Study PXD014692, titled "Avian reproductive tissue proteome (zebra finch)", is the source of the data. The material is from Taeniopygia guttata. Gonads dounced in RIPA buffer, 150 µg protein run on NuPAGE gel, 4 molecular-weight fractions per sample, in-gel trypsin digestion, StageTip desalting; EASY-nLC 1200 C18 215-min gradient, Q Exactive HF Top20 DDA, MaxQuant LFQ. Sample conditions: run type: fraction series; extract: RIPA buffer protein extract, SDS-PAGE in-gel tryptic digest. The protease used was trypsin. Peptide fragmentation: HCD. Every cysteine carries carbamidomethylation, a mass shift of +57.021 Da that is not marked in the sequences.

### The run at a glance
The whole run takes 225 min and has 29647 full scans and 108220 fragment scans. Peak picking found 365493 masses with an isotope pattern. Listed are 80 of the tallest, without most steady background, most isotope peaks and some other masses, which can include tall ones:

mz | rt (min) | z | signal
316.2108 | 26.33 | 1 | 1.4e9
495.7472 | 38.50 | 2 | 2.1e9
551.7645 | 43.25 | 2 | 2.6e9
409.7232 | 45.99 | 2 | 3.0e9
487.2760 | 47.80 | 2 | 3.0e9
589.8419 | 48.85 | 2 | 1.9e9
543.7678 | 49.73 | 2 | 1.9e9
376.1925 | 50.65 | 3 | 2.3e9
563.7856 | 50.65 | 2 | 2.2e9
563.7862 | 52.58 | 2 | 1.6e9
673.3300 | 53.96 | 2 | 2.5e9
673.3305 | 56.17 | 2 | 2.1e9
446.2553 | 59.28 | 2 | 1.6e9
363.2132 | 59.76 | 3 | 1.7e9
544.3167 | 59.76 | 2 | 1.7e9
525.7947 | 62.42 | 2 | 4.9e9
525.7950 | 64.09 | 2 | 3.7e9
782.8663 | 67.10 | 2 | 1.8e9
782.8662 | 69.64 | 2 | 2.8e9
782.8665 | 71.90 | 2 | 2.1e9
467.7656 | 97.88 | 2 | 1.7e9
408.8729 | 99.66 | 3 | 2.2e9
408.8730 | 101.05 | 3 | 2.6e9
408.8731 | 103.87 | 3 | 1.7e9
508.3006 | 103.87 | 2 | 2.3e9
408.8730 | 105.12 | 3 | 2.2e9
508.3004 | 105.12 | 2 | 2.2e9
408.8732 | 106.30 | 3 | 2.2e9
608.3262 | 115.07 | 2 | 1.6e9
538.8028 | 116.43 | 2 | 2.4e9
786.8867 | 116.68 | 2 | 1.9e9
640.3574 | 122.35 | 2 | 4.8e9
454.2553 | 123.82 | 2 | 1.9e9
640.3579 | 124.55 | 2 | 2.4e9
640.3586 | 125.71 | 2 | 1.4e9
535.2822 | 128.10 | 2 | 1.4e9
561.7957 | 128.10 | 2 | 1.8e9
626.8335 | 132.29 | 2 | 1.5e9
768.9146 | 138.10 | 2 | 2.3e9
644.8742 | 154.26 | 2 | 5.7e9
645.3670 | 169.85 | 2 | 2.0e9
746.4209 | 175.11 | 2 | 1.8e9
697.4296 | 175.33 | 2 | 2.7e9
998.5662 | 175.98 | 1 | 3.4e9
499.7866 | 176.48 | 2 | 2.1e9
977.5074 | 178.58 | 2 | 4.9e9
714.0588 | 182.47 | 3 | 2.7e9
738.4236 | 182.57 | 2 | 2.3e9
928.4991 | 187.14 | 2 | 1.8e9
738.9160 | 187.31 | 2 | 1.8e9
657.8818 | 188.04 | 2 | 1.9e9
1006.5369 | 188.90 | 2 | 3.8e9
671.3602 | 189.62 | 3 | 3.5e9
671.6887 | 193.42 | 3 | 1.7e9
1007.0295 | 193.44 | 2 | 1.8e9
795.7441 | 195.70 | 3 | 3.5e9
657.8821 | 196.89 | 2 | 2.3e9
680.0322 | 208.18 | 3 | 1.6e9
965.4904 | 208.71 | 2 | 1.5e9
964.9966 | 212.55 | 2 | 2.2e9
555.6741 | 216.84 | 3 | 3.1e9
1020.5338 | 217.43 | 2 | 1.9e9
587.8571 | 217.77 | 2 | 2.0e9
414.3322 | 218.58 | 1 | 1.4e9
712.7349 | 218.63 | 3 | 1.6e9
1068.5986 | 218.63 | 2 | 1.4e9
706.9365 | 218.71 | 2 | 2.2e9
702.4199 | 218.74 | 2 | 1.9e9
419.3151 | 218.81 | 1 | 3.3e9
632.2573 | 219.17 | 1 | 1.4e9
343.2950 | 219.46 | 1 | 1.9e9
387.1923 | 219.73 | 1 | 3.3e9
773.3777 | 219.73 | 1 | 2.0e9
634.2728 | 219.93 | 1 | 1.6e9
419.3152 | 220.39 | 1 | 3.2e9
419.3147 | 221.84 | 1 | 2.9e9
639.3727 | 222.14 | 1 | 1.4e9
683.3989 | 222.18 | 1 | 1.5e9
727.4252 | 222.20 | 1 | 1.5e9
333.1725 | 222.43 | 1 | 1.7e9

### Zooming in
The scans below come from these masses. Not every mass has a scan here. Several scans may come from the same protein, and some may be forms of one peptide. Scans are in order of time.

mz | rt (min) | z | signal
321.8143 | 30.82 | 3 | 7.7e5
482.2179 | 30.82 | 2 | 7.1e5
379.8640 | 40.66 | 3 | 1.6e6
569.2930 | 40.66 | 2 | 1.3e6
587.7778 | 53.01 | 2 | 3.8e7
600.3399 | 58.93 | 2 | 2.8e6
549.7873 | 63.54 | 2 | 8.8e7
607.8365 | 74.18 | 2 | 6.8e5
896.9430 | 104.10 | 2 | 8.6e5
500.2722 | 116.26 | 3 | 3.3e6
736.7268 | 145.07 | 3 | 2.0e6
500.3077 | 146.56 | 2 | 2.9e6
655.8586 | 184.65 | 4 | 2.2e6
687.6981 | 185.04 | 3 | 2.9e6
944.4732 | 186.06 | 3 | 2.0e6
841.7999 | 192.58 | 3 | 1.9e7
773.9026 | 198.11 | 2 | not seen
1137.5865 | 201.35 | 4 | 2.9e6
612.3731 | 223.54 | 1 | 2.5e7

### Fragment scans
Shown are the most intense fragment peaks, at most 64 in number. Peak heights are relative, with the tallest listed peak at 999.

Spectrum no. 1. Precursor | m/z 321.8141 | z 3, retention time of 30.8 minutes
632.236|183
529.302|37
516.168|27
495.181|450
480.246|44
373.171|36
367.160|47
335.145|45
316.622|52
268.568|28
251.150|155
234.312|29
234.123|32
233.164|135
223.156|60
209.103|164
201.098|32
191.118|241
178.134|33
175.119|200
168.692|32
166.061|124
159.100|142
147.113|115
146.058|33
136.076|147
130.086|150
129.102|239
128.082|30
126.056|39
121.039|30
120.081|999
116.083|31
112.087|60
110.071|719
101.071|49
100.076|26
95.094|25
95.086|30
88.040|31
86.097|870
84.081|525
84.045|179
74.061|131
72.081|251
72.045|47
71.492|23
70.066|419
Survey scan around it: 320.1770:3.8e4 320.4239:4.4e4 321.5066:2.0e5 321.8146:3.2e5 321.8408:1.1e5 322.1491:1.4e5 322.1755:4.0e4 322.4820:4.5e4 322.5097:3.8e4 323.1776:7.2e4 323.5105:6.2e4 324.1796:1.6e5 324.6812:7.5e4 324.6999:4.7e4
Assigned peaks:
- 175.119: y1
- 335.145: y2
- 495.181: y3
- 632.236: y4
- 316.622: y4++
- 373.171: y5++
- 191.118: a2
- 223.156: int. LH-CO
- 251.150: int. LH
- 86.097: immonium L/I
- 110.071: immonium H
- 112.087: immonium R-NH3
- 120.081: immonium F
Top hit: AFLHCCR
Est. probability: 0.99
Runners-up: none in contention

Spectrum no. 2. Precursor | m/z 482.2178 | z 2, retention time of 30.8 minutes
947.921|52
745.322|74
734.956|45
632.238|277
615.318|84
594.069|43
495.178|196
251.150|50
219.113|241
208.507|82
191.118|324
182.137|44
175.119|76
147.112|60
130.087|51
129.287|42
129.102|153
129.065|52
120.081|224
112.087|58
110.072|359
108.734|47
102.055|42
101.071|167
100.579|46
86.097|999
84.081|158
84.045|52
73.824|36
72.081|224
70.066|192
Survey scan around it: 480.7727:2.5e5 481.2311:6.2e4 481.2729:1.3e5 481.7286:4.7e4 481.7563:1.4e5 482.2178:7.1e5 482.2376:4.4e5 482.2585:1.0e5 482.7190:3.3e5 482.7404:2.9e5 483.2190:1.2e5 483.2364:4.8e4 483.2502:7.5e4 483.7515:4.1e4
The same neutral mass as scan 1, in a different charge state and at about the same time. Recurring here: scan 1's y1, y3 and y4.
Assigned peaks:
- 175.119: y1
- 495.178: y3
- 632.238: y4
- 745.322: y5
- 219.113: b2
- 191.118: a2
- 251.150: int. LH
- 86.097: immonium L/I
- 110.072: immonium H
- 112.087: immonium R-NH3
- 120.081: immonium F
Top hit: AFLHCCR
Est. probability: 0.95
Runners-up: none in contention

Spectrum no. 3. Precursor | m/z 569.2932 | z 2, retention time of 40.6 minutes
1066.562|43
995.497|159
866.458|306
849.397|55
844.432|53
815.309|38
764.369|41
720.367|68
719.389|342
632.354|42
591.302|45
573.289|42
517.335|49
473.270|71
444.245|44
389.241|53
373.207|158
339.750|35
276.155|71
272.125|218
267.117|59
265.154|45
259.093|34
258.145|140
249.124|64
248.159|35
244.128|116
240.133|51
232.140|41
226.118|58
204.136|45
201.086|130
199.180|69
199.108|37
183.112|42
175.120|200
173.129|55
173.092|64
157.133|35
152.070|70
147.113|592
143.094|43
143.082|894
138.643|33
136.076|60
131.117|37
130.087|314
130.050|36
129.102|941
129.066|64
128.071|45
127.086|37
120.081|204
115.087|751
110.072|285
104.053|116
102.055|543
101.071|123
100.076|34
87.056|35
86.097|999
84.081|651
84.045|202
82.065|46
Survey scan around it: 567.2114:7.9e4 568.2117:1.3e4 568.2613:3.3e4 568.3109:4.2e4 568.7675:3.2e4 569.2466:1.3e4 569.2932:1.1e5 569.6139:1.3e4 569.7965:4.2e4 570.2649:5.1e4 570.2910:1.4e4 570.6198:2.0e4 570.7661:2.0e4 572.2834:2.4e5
Assigned peaks:
- 147.113: y1
- 276.155: y2
- 389.241: y3
- 517.335: y4
- 632.354: y5
- 719.389: y6
- 866.458: y7
- 995.497: y8
- 1066.562: y9
- 143.082: b2
- 272.125: b3
- 129.102: y1-H2O
- 130.087: y1-NH3
- 258.145: y2-H2O
- 844.432: b8-H2O
- 115.087: a2
- 244.128: a3
- 173.092: int. AE-CO
- 201.086: int. AE
- 444.245: int. SDKL
- 84.045: immonium E-H2O
- 84.081: immonium K-NH3
- 86.097: immonium L/I
- 102.055: immonium E
- 120.081: immonium F
Top hit: AAEFSDKLEK
Est. probability: 0.99
Runners-up: none in contention

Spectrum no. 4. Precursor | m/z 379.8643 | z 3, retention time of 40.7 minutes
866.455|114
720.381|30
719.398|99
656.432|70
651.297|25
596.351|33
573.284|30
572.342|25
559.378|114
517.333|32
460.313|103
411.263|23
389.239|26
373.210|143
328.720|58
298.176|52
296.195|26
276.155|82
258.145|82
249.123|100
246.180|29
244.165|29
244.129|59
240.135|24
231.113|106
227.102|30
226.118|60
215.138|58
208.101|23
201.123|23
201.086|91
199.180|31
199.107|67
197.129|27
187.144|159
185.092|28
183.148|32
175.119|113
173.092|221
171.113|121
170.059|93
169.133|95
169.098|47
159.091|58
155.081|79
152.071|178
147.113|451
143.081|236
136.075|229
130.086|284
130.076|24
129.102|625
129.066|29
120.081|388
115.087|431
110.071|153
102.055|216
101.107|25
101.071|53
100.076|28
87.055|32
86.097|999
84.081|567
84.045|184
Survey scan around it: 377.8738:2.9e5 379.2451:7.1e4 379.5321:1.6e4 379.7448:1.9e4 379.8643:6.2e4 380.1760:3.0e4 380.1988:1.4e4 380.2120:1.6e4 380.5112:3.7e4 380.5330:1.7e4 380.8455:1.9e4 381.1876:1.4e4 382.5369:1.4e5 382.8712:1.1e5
Same neutral mass as scan 3, in a different charge state and at about the same time. Shared peaks include that scan's b2, y1, y2, y3, y4, y6 and y7.
Assigned peaks:
- 147.113: y1
- 276.155: y2
- 389.239: y3
- 517.333: y4
- 719.398: y6
- 866.455: y7
- 143.081: b2
- 129.102: y1-H2O
- 130.086: y1-NH3
- 258.145: y2-H2O
- 115.087: a2
- 244.129: a3
- 173.092: int. AE-CO
- 201.086: int. AE
- 84.045: immonium E-H2O
- 84.081: immonium K-NH3
- 86.097: immonium L/I
- 101.107: immonium K
- 102.055: immonium E
- 120.081: immonium F
Top hit: AAEFSDKLEK
Est. probability: 0.99
Runners-up: none in contention

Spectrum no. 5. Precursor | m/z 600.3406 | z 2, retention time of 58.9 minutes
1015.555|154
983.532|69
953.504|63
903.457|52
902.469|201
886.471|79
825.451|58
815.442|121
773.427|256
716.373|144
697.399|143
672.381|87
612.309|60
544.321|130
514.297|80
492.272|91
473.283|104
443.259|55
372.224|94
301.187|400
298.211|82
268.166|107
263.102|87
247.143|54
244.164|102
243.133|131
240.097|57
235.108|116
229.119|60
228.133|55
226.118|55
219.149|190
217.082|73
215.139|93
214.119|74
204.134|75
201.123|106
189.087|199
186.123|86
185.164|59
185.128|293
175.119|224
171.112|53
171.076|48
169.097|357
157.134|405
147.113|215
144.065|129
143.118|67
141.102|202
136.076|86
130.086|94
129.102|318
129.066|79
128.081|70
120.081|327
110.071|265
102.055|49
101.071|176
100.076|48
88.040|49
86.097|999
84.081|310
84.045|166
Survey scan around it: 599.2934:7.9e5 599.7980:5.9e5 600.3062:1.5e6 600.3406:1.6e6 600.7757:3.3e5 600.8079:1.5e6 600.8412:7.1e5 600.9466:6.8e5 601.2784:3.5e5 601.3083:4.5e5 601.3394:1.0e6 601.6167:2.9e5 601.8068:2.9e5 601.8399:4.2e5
Assigned peaks:
- 175.119: y1
- 473.283: y4
- 544.321: y5
- 672.381: y6
- 773.427: y7
- 902.469: y8
- 1015.555: y9
- 185.128: b2
- 298.211: b3
- 157.134: a2
- 84.045: immonium E-H2O
- 86.097: immonium L/I
- 101.071: immonium Q
- 102.055: immonium E
Top hit: AILETQAGQLR
Est. probability: 0.99
Runners-up: none in contention

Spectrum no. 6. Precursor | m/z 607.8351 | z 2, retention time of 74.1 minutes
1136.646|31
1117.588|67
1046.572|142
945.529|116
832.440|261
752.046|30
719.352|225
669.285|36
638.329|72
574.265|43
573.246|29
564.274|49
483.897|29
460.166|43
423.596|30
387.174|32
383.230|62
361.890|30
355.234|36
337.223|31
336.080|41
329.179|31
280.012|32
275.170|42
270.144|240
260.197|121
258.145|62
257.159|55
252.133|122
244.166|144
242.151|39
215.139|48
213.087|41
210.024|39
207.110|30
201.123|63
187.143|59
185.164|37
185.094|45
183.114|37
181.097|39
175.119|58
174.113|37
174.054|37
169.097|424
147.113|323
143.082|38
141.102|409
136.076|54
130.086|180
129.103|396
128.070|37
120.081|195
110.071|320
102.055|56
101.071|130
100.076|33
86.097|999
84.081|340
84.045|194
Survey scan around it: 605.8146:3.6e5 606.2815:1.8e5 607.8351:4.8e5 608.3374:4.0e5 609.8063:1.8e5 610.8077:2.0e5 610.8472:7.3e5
Assigned peaks:
- 147.113: y1
- 260.197: y2
- 719.352: y6
- 832.440: y7
- 945.529: y8
- 1046.572: y9
- 169.097: b2
- 270.144: b3
- 383.230: b4
- 129.103: y1-H2O
- 130.086: y1-NH3
- 252.133: b3-H2O
- 141.102: a2
- 242.151: a3
- 355.234: a4
- 183.114: int. LS-H2O
- 187.143: int. TL-CO
- 201.123: int. LS
- 215.139: int. TL
- 460.166: int. SEDQ
- 84.045: immonium E-H2O
- 84.081: immonium K-NH3
- 86.097: immonium L/I
- 101.071: immonium Q
- 102.055: immonium E
Top hit: PATLLSEDQIK
Est. probability: 0.99
Runners-up: none in contention

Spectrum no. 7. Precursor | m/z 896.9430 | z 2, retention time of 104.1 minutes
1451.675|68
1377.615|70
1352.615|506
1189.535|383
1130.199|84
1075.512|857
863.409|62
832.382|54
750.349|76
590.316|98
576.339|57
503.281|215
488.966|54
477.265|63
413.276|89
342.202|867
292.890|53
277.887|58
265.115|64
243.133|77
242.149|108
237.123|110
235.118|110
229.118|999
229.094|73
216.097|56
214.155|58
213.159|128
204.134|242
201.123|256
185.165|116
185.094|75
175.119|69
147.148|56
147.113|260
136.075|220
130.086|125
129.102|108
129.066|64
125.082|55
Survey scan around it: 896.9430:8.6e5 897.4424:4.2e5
Assigned peaks:
- 147.113: y1
- 503.281: y5
- 590.316: y6
- 750.349: y7
- 1075.512: y10
- 1189.535: y11
- 1352.615: y12
- 1451.675: y13
- 229.118: b2
- 342.202: b3
- 129.102: y1-H2O
- 130.086: y1-NH3
- 201.123: a2
- 185.094: int. SP
- 185.165: int. LV-CO
- 213.159: int. LV
- 243.133: int. EL
- 136.075: immonium Y
Top hit: VELVYNPDLCSPSTAK
Est. probability: 0.99
Runners-up: none in contention

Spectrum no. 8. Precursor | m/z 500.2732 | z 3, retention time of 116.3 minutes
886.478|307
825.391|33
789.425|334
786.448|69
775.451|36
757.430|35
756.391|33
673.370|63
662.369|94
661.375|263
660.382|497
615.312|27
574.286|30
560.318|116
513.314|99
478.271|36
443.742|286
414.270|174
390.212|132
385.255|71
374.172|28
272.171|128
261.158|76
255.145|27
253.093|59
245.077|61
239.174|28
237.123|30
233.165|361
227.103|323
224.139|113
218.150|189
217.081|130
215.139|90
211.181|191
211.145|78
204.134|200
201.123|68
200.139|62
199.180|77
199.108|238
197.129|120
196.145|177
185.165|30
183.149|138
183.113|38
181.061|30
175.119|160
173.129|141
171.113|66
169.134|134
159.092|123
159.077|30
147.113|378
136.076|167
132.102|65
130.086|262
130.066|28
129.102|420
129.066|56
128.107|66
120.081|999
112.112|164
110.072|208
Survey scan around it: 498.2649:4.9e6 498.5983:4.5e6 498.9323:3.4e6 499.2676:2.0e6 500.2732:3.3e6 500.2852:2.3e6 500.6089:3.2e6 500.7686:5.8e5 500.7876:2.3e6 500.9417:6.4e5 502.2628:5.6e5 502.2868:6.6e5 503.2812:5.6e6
Assigned peaks:
- 147.113: y1
- 218.150: y2
- 414.270: y4
- 673.370: y6
- 786.448: y7
- 261.158: b2
- 129.102: y1-H2O
- 130.086: y1-NH3
- 200.139: y2-H2O
- 201.123: y2-NH3
- 233.165: a2
- 110.072: immonium H
- 120.081: immonium F
Top hit: LFTVDHLMQPVAK
Est. probability: 0.99
Runners-up: none in contention

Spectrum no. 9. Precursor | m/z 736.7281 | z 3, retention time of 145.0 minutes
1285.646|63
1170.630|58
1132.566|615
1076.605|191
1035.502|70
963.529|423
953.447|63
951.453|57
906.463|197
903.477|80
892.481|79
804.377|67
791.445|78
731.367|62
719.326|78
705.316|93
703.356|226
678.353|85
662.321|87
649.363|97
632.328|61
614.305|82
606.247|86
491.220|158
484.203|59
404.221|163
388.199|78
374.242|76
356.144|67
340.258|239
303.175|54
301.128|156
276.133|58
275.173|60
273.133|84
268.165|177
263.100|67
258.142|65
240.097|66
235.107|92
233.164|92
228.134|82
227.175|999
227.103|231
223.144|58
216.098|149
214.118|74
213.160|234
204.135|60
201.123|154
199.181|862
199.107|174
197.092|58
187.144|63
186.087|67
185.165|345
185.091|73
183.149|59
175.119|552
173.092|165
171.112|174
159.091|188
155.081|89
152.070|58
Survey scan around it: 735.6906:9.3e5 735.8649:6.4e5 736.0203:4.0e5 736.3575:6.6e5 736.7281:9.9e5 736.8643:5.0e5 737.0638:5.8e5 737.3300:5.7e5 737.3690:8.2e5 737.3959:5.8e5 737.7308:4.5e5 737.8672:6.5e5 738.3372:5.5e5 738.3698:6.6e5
Assigned peaks:
- 374.242: y3
- 649.363: y5
- 906.463: y7
- 1035.502: y8
- 1132.566: y9
- 173.092: b2
- 892.481: b8
- 963.529: b9
- 1076.605: b10
- 632.328: y5-NH3
- 155.081: b2-H2O
- 268.165: b3-H2O
- 356.144: int. PEE
- 484.203: int. PEEQ
Top hit: ATLLEVHQALPEEQFQNLK
Est. probability: 0.90
Runners-up: none in contention

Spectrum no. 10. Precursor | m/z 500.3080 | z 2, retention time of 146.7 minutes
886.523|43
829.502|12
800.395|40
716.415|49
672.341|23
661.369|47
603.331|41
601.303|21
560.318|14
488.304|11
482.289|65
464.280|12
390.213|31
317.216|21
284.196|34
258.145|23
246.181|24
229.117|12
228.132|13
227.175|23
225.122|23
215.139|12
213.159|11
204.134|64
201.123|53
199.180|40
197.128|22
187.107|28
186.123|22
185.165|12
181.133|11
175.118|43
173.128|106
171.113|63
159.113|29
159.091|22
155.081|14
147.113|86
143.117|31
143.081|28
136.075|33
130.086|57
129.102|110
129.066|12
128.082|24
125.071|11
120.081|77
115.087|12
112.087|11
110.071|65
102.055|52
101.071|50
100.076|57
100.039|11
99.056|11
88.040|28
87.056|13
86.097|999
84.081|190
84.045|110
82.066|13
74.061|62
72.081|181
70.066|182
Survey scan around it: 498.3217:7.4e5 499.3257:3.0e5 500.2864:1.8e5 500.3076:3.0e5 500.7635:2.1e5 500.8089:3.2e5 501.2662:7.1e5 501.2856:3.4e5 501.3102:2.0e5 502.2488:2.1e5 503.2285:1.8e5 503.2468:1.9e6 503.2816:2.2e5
Assigned peaks:
- 147.113: y1
- 246.181: y2
- 488.304: y4
- 603.331: y5
- 716.415: y6
- 829.502: y7
- 886.523: y8
- 171.113: b2
- 284.196: b3
- 129.102: y1-H2O
- 130.086: y1-NH3
- 143.117: a2
- 199.180: int. LL-CO
- 201.123: int. LD-CO
- 227.175: int. LL
- 229.117: int. LD
- 72.081: immonium V
- 84.045: immonium E-H2O
- 84.081: immonium K-NH3
- 86.097: immonium L/I
- 88.040: immonium D
- 102.055: immonium E
Top hit: LGLLDIEVK
Est. probability: 0.99
Runners-up: none in contention

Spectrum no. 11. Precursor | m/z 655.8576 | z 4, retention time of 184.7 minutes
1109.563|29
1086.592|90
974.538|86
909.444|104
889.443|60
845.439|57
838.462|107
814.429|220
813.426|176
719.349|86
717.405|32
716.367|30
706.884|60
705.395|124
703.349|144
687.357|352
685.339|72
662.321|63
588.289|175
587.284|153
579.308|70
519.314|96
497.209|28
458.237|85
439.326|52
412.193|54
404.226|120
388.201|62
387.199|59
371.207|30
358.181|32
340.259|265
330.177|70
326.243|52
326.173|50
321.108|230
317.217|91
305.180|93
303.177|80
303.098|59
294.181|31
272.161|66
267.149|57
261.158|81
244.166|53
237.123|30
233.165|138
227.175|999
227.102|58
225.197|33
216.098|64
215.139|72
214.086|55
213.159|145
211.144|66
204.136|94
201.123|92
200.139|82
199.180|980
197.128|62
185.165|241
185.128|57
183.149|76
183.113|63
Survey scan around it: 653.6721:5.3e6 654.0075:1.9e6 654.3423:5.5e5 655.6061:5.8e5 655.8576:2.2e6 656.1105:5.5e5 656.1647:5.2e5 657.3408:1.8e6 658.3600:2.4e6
Assigned peaks:
- 305.180: y3
- 519.314: y5
- 705.395: y6
- 909.444: y8
- 1109.563: y10
- 272.161: b3
- 1086.592: b10
- 200.139: y2-H2O
- 201.123: y2-NH3
- 244.166: a3
Top hit: TGILSLNHHLPEVVSLGM(ox)WTISAK picked at isotope +1
Est. probability: 0.80
Runners-up: something else (0.20)

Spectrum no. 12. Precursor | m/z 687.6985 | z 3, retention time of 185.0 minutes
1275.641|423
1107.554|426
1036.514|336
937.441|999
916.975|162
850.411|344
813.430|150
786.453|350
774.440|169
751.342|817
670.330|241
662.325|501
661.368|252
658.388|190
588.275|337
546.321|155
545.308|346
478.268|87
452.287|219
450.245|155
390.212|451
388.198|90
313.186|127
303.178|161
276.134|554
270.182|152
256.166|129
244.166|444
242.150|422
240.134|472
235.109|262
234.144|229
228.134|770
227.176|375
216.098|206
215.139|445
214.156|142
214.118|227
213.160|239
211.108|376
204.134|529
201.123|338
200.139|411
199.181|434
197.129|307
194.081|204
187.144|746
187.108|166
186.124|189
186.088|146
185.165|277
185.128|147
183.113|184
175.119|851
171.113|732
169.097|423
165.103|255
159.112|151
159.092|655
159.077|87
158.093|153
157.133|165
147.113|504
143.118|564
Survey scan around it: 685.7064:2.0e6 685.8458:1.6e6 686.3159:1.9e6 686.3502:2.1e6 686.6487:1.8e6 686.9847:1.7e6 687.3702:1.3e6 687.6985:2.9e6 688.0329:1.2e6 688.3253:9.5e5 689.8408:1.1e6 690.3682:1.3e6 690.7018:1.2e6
Assigned peaks:
- 175.119: y1
- 588.275: y4
- 751.342: y5
- 850.411: y6
- 937.441: y7
- 1036.514: y8
- 1107.554: y9
- 1275.641: y11
- 276.134: b2
- 545.308: b5
- 658.388: b6
- 786.453: b7
- 158.093: y1-NH3
- 240.134: int. PAA
- 242.150: int. AAV
- 270.182: int. VGL
- 452.287: int. LIQP
Top hit: FQVGLIQPAAVSVYSYYR
Est. probability: 0.99
Runners-up: none in contention

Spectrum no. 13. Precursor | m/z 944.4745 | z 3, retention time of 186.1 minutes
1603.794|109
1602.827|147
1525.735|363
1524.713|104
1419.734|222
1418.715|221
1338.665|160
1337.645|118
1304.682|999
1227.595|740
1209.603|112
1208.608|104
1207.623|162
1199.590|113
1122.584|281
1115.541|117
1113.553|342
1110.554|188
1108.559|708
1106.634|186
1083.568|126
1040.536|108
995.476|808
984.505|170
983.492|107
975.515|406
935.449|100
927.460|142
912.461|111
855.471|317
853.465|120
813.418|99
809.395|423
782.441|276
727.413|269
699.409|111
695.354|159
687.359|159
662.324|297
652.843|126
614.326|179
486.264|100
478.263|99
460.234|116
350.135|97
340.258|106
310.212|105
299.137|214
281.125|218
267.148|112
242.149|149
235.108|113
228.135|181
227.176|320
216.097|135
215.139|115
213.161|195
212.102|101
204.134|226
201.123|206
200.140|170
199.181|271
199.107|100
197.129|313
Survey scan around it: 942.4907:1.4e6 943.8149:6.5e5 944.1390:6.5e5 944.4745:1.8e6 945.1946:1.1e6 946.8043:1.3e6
Assigned peaks:
- 695.354: y5
- 809.395: y6
- 995.476: y7
- 1108.559: y8
- 1207.623: y9
- 1304.682: y10
- 652.843: y10++
- 1418.715: y11
- 1602.827: y13
- 486.264: b4
- 614.326: b5
- 727.413: b6
- 855.471: b7
- 984.505: b8
- 1113.553: b9
- 1227.595: b10
- 1525.735: b13
- 1209.603: b10-H2O
- 197.129: int. PV
- 212.102: int. NP
- 213.161: int. VL
- 242.149: int. QI
- 281.125: int. NPS-H2O
- 299.137: int. NPS
- 310.212: int. PVL
Top hit: SRLEQIQEENPSNPVLWNFEMLR picked at isotope +2
Est. probability: 0.98
Runners-up: none in contention

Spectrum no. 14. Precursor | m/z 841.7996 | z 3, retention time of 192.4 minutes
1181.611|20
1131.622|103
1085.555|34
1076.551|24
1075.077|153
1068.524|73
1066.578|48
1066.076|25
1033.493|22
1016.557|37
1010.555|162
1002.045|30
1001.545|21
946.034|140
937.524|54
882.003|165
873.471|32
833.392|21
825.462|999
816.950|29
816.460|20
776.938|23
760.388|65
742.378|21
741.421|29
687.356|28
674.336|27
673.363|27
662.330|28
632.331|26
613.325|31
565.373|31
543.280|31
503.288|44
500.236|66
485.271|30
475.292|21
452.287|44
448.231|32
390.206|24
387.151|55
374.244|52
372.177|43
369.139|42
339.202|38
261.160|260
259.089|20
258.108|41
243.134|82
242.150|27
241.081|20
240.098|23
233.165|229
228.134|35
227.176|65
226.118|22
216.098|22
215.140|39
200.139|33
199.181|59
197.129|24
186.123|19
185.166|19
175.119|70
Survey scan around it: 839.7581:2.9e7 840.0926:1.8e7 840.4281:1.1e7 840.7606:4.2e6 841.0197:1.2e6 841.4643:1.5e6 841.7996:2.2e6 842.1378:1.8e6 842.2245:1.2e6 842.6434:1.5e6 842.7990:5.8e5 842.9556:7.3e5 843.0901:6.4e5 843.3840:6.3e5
Assigned peaks:
- 175.119: y1
- 448.231: y3
- 674.336: y5
- 1085.555: y9
- 543.280: y9++
- 741.421: y13++
- 776.938: y14++
- 825.462: y15++
- 882.003: y16++
- 946.034: y17++
- 1010.555: y18++
- 1075.077: y19++
- 1131.622: y20++
- 261.160: b2
- 374.244: b3
- 503.288: b4
- 632.331: b5
- 760.388: b6
- 873.471: b7
- 1068.524: y9-NH3
- 1181.611: y10-NH3
- 816.460: y15-H2O++
- 816.950: y15-NH3++
- 937.524: y17-NH3++
- 1001.545: y18-H2O++
- 1002.045: y18-NH3++
- 1066.076: y19-H2O++
- 485.271: b4-H2O
- 742.378: b6-H2O
- 233.165: a2
- 475.292: a4
- 199.181: int. LL-CO
- 215.140: int. LE-CO
- 226.118: int. PAG
- 227.176: int. LL
- 240.098: int. EQ-H2O
- 242.150: int. QI
- 243.134: int. LE
- 258.108: int. EQ
- 339.202: int. QIP
- 369.139: int. EEQ-H2O
- 372.177: int. LEE
- 387.151: int. EEQ
- 452.287: int. PAGLL
- 500.236: int. LEEQ
- 565.373: int. PAGLLL
- 1066.578: y19-H2O++ isotope
Top hit: FLLEEQIPAGLLLPASRPELCR picked at isotope +1
Est. probability: 0.99
Runners-up: none in contention

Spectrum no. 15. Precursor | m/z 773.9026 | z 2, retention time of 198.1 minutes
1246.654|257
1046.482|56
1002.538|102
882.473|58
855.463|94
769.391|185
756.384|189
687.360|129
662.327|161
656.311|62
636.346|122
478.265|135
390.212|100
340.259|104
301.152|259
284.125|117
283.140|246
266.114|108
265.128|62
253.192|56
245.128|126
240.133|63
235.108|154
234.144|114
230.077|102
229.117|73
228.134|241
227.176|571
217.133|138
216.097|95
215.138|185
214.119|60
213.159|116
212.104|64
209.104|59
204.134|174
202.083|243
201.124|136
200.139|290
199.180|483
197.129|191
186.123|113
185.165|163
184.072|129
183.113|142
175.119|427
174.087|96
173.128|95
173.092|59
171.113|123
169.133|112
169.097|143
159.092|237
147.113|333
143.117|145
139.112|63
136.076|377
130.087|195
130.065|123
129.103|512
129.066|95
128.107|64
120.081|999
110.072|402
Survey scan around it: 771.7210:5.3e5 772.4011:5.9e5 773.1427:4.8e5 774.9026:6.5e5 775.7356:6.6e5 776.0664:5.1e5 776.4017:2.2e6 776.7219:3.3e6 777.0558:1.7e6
Assigned peaks:
- 147.113: y1
- 234.144: y2
- 478.265: y4
- 855.463: y7
- 1002.538: y8
- 1246.654: y10
- 202.083: b2
- 301.152: b3
- 129.103: y1-H2O
- 130.087: y1-NH3
- 184.072: b2-H2O
- 283.140: b3-H2O
- 284.125: b3-NH3
- 174.087: a2
- 656.311: int. PFFTY
- 769.391: int. PFFTYL
- 120.081: immonium F
- 136.076: immonium Y
Top hit: NSVPFFTYLIMSK
Est. probability: 0.99
Runners-up: none in contention

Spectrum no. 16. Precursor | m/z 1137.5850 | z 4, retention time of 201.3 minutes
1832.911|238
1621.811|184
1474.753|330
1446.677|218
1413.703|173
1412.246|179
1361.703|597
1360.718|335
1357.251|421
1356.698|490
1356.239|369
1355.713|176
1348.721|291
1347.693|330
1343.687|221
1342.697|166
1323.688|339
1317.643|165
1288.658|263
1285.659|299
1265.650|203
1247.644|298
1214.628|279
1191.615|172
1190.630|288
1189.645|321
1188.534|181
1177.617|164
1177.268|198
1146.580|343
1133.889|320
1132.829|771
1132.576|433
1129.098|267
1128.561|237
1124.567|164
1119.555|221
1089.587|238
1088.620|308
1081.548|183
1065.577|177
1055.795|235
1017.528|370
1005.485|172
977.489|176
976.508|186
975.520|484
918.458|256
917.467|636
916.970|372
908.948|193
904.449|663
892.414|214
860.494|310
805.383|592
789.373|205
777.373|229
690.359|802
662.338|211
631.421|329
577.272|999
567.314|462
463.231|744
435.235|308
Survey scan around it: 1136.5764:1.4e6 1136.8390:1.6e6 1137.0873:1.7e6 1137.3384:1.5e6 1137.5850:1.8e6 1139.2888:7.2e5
Assigned peaks: none made
Top hit: no confident match

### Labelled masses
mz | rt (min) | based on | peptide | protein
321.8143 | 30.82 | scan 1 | AFLHCCR | Complement C3 (A0A674GPZ0)
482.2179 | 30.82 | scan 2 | AFLHCCR | Complement C3 (A0A674GPZ0)
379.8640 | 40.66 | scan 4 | AAEFSDKLEK | Complement C3 (A0A674GPZ0)
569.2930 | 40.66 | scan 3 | AAEFSDKLEK | Complement C3 (A0A674GPZ0)
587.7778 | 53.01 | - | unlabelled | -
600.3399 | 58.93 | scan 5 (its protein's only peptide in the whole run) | AILETQAGQLR | COQ8A (rests on one peptide)
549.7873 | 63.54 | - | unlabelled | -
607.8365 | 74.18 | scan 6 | PATLLSEDQIK | EIF3B
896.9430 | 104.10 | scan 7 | VELVYNPDLCSPSTAK | Complement C3 (A0A674GPZ0)
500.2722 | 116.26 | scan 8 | LFTVDHLMQPVAK | Complement C3 (A0A674GPZ0)
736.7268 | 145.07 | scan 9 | ATLLEVHQALPEEQFQNLK | Uncharacterized LOC115491348 (A0A674GYA6)
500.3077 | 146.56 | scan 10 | LGLLDIEVK | Complement C3 (A0A674GPZ0)
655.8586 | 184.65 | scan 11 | TGILSLNHHLPEVVSLGM(ox)WTISAK picked at isotope +1 (uncertain) | Complement C3 (A0A674GPZ0), if the peptide is right
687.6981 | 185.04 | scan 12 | FQVGLIQPAAVSVYSYYR | Complement C3 (A0A674GPZ0)
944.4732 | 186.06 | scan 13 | SRLEQIQEENPSNPVLWNFEMLR picked at isotope +2 | Uncharacterized LOC115491348 (A0A674GYA6)
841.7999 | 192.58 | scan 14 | FLLEEQIPAGLLLPASRPELCR picked at isotope +1 | Uncharacterized LOC115491348 (A0A674GYA6)
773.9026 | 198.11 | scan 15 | NSVPFFTYLIMSK | Complement C3 (A0A674GPZ0)
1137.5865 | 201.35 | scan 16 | unlabelled | -
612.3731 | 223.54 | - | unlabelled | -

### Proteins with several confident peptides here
- Scans 1, 2, 3, 4, 7, 8, 10, 12 and 15: 7 peptides of Complement C3 (C3, A0A674GPZ0). These scans cover residues 155-167, 489-501, 684-693, 725-731, 866-881, 907-915 and 1465-1482 of its 1662 residues. Scan 11 may belong here too.
- Scans 9, 13 and 14: 3 peptides of Uncharacterized LOC115491348 (LOC115491348, A0A674GYA6). These scans cover residues 7-47 and 152-174 of its 212 residues.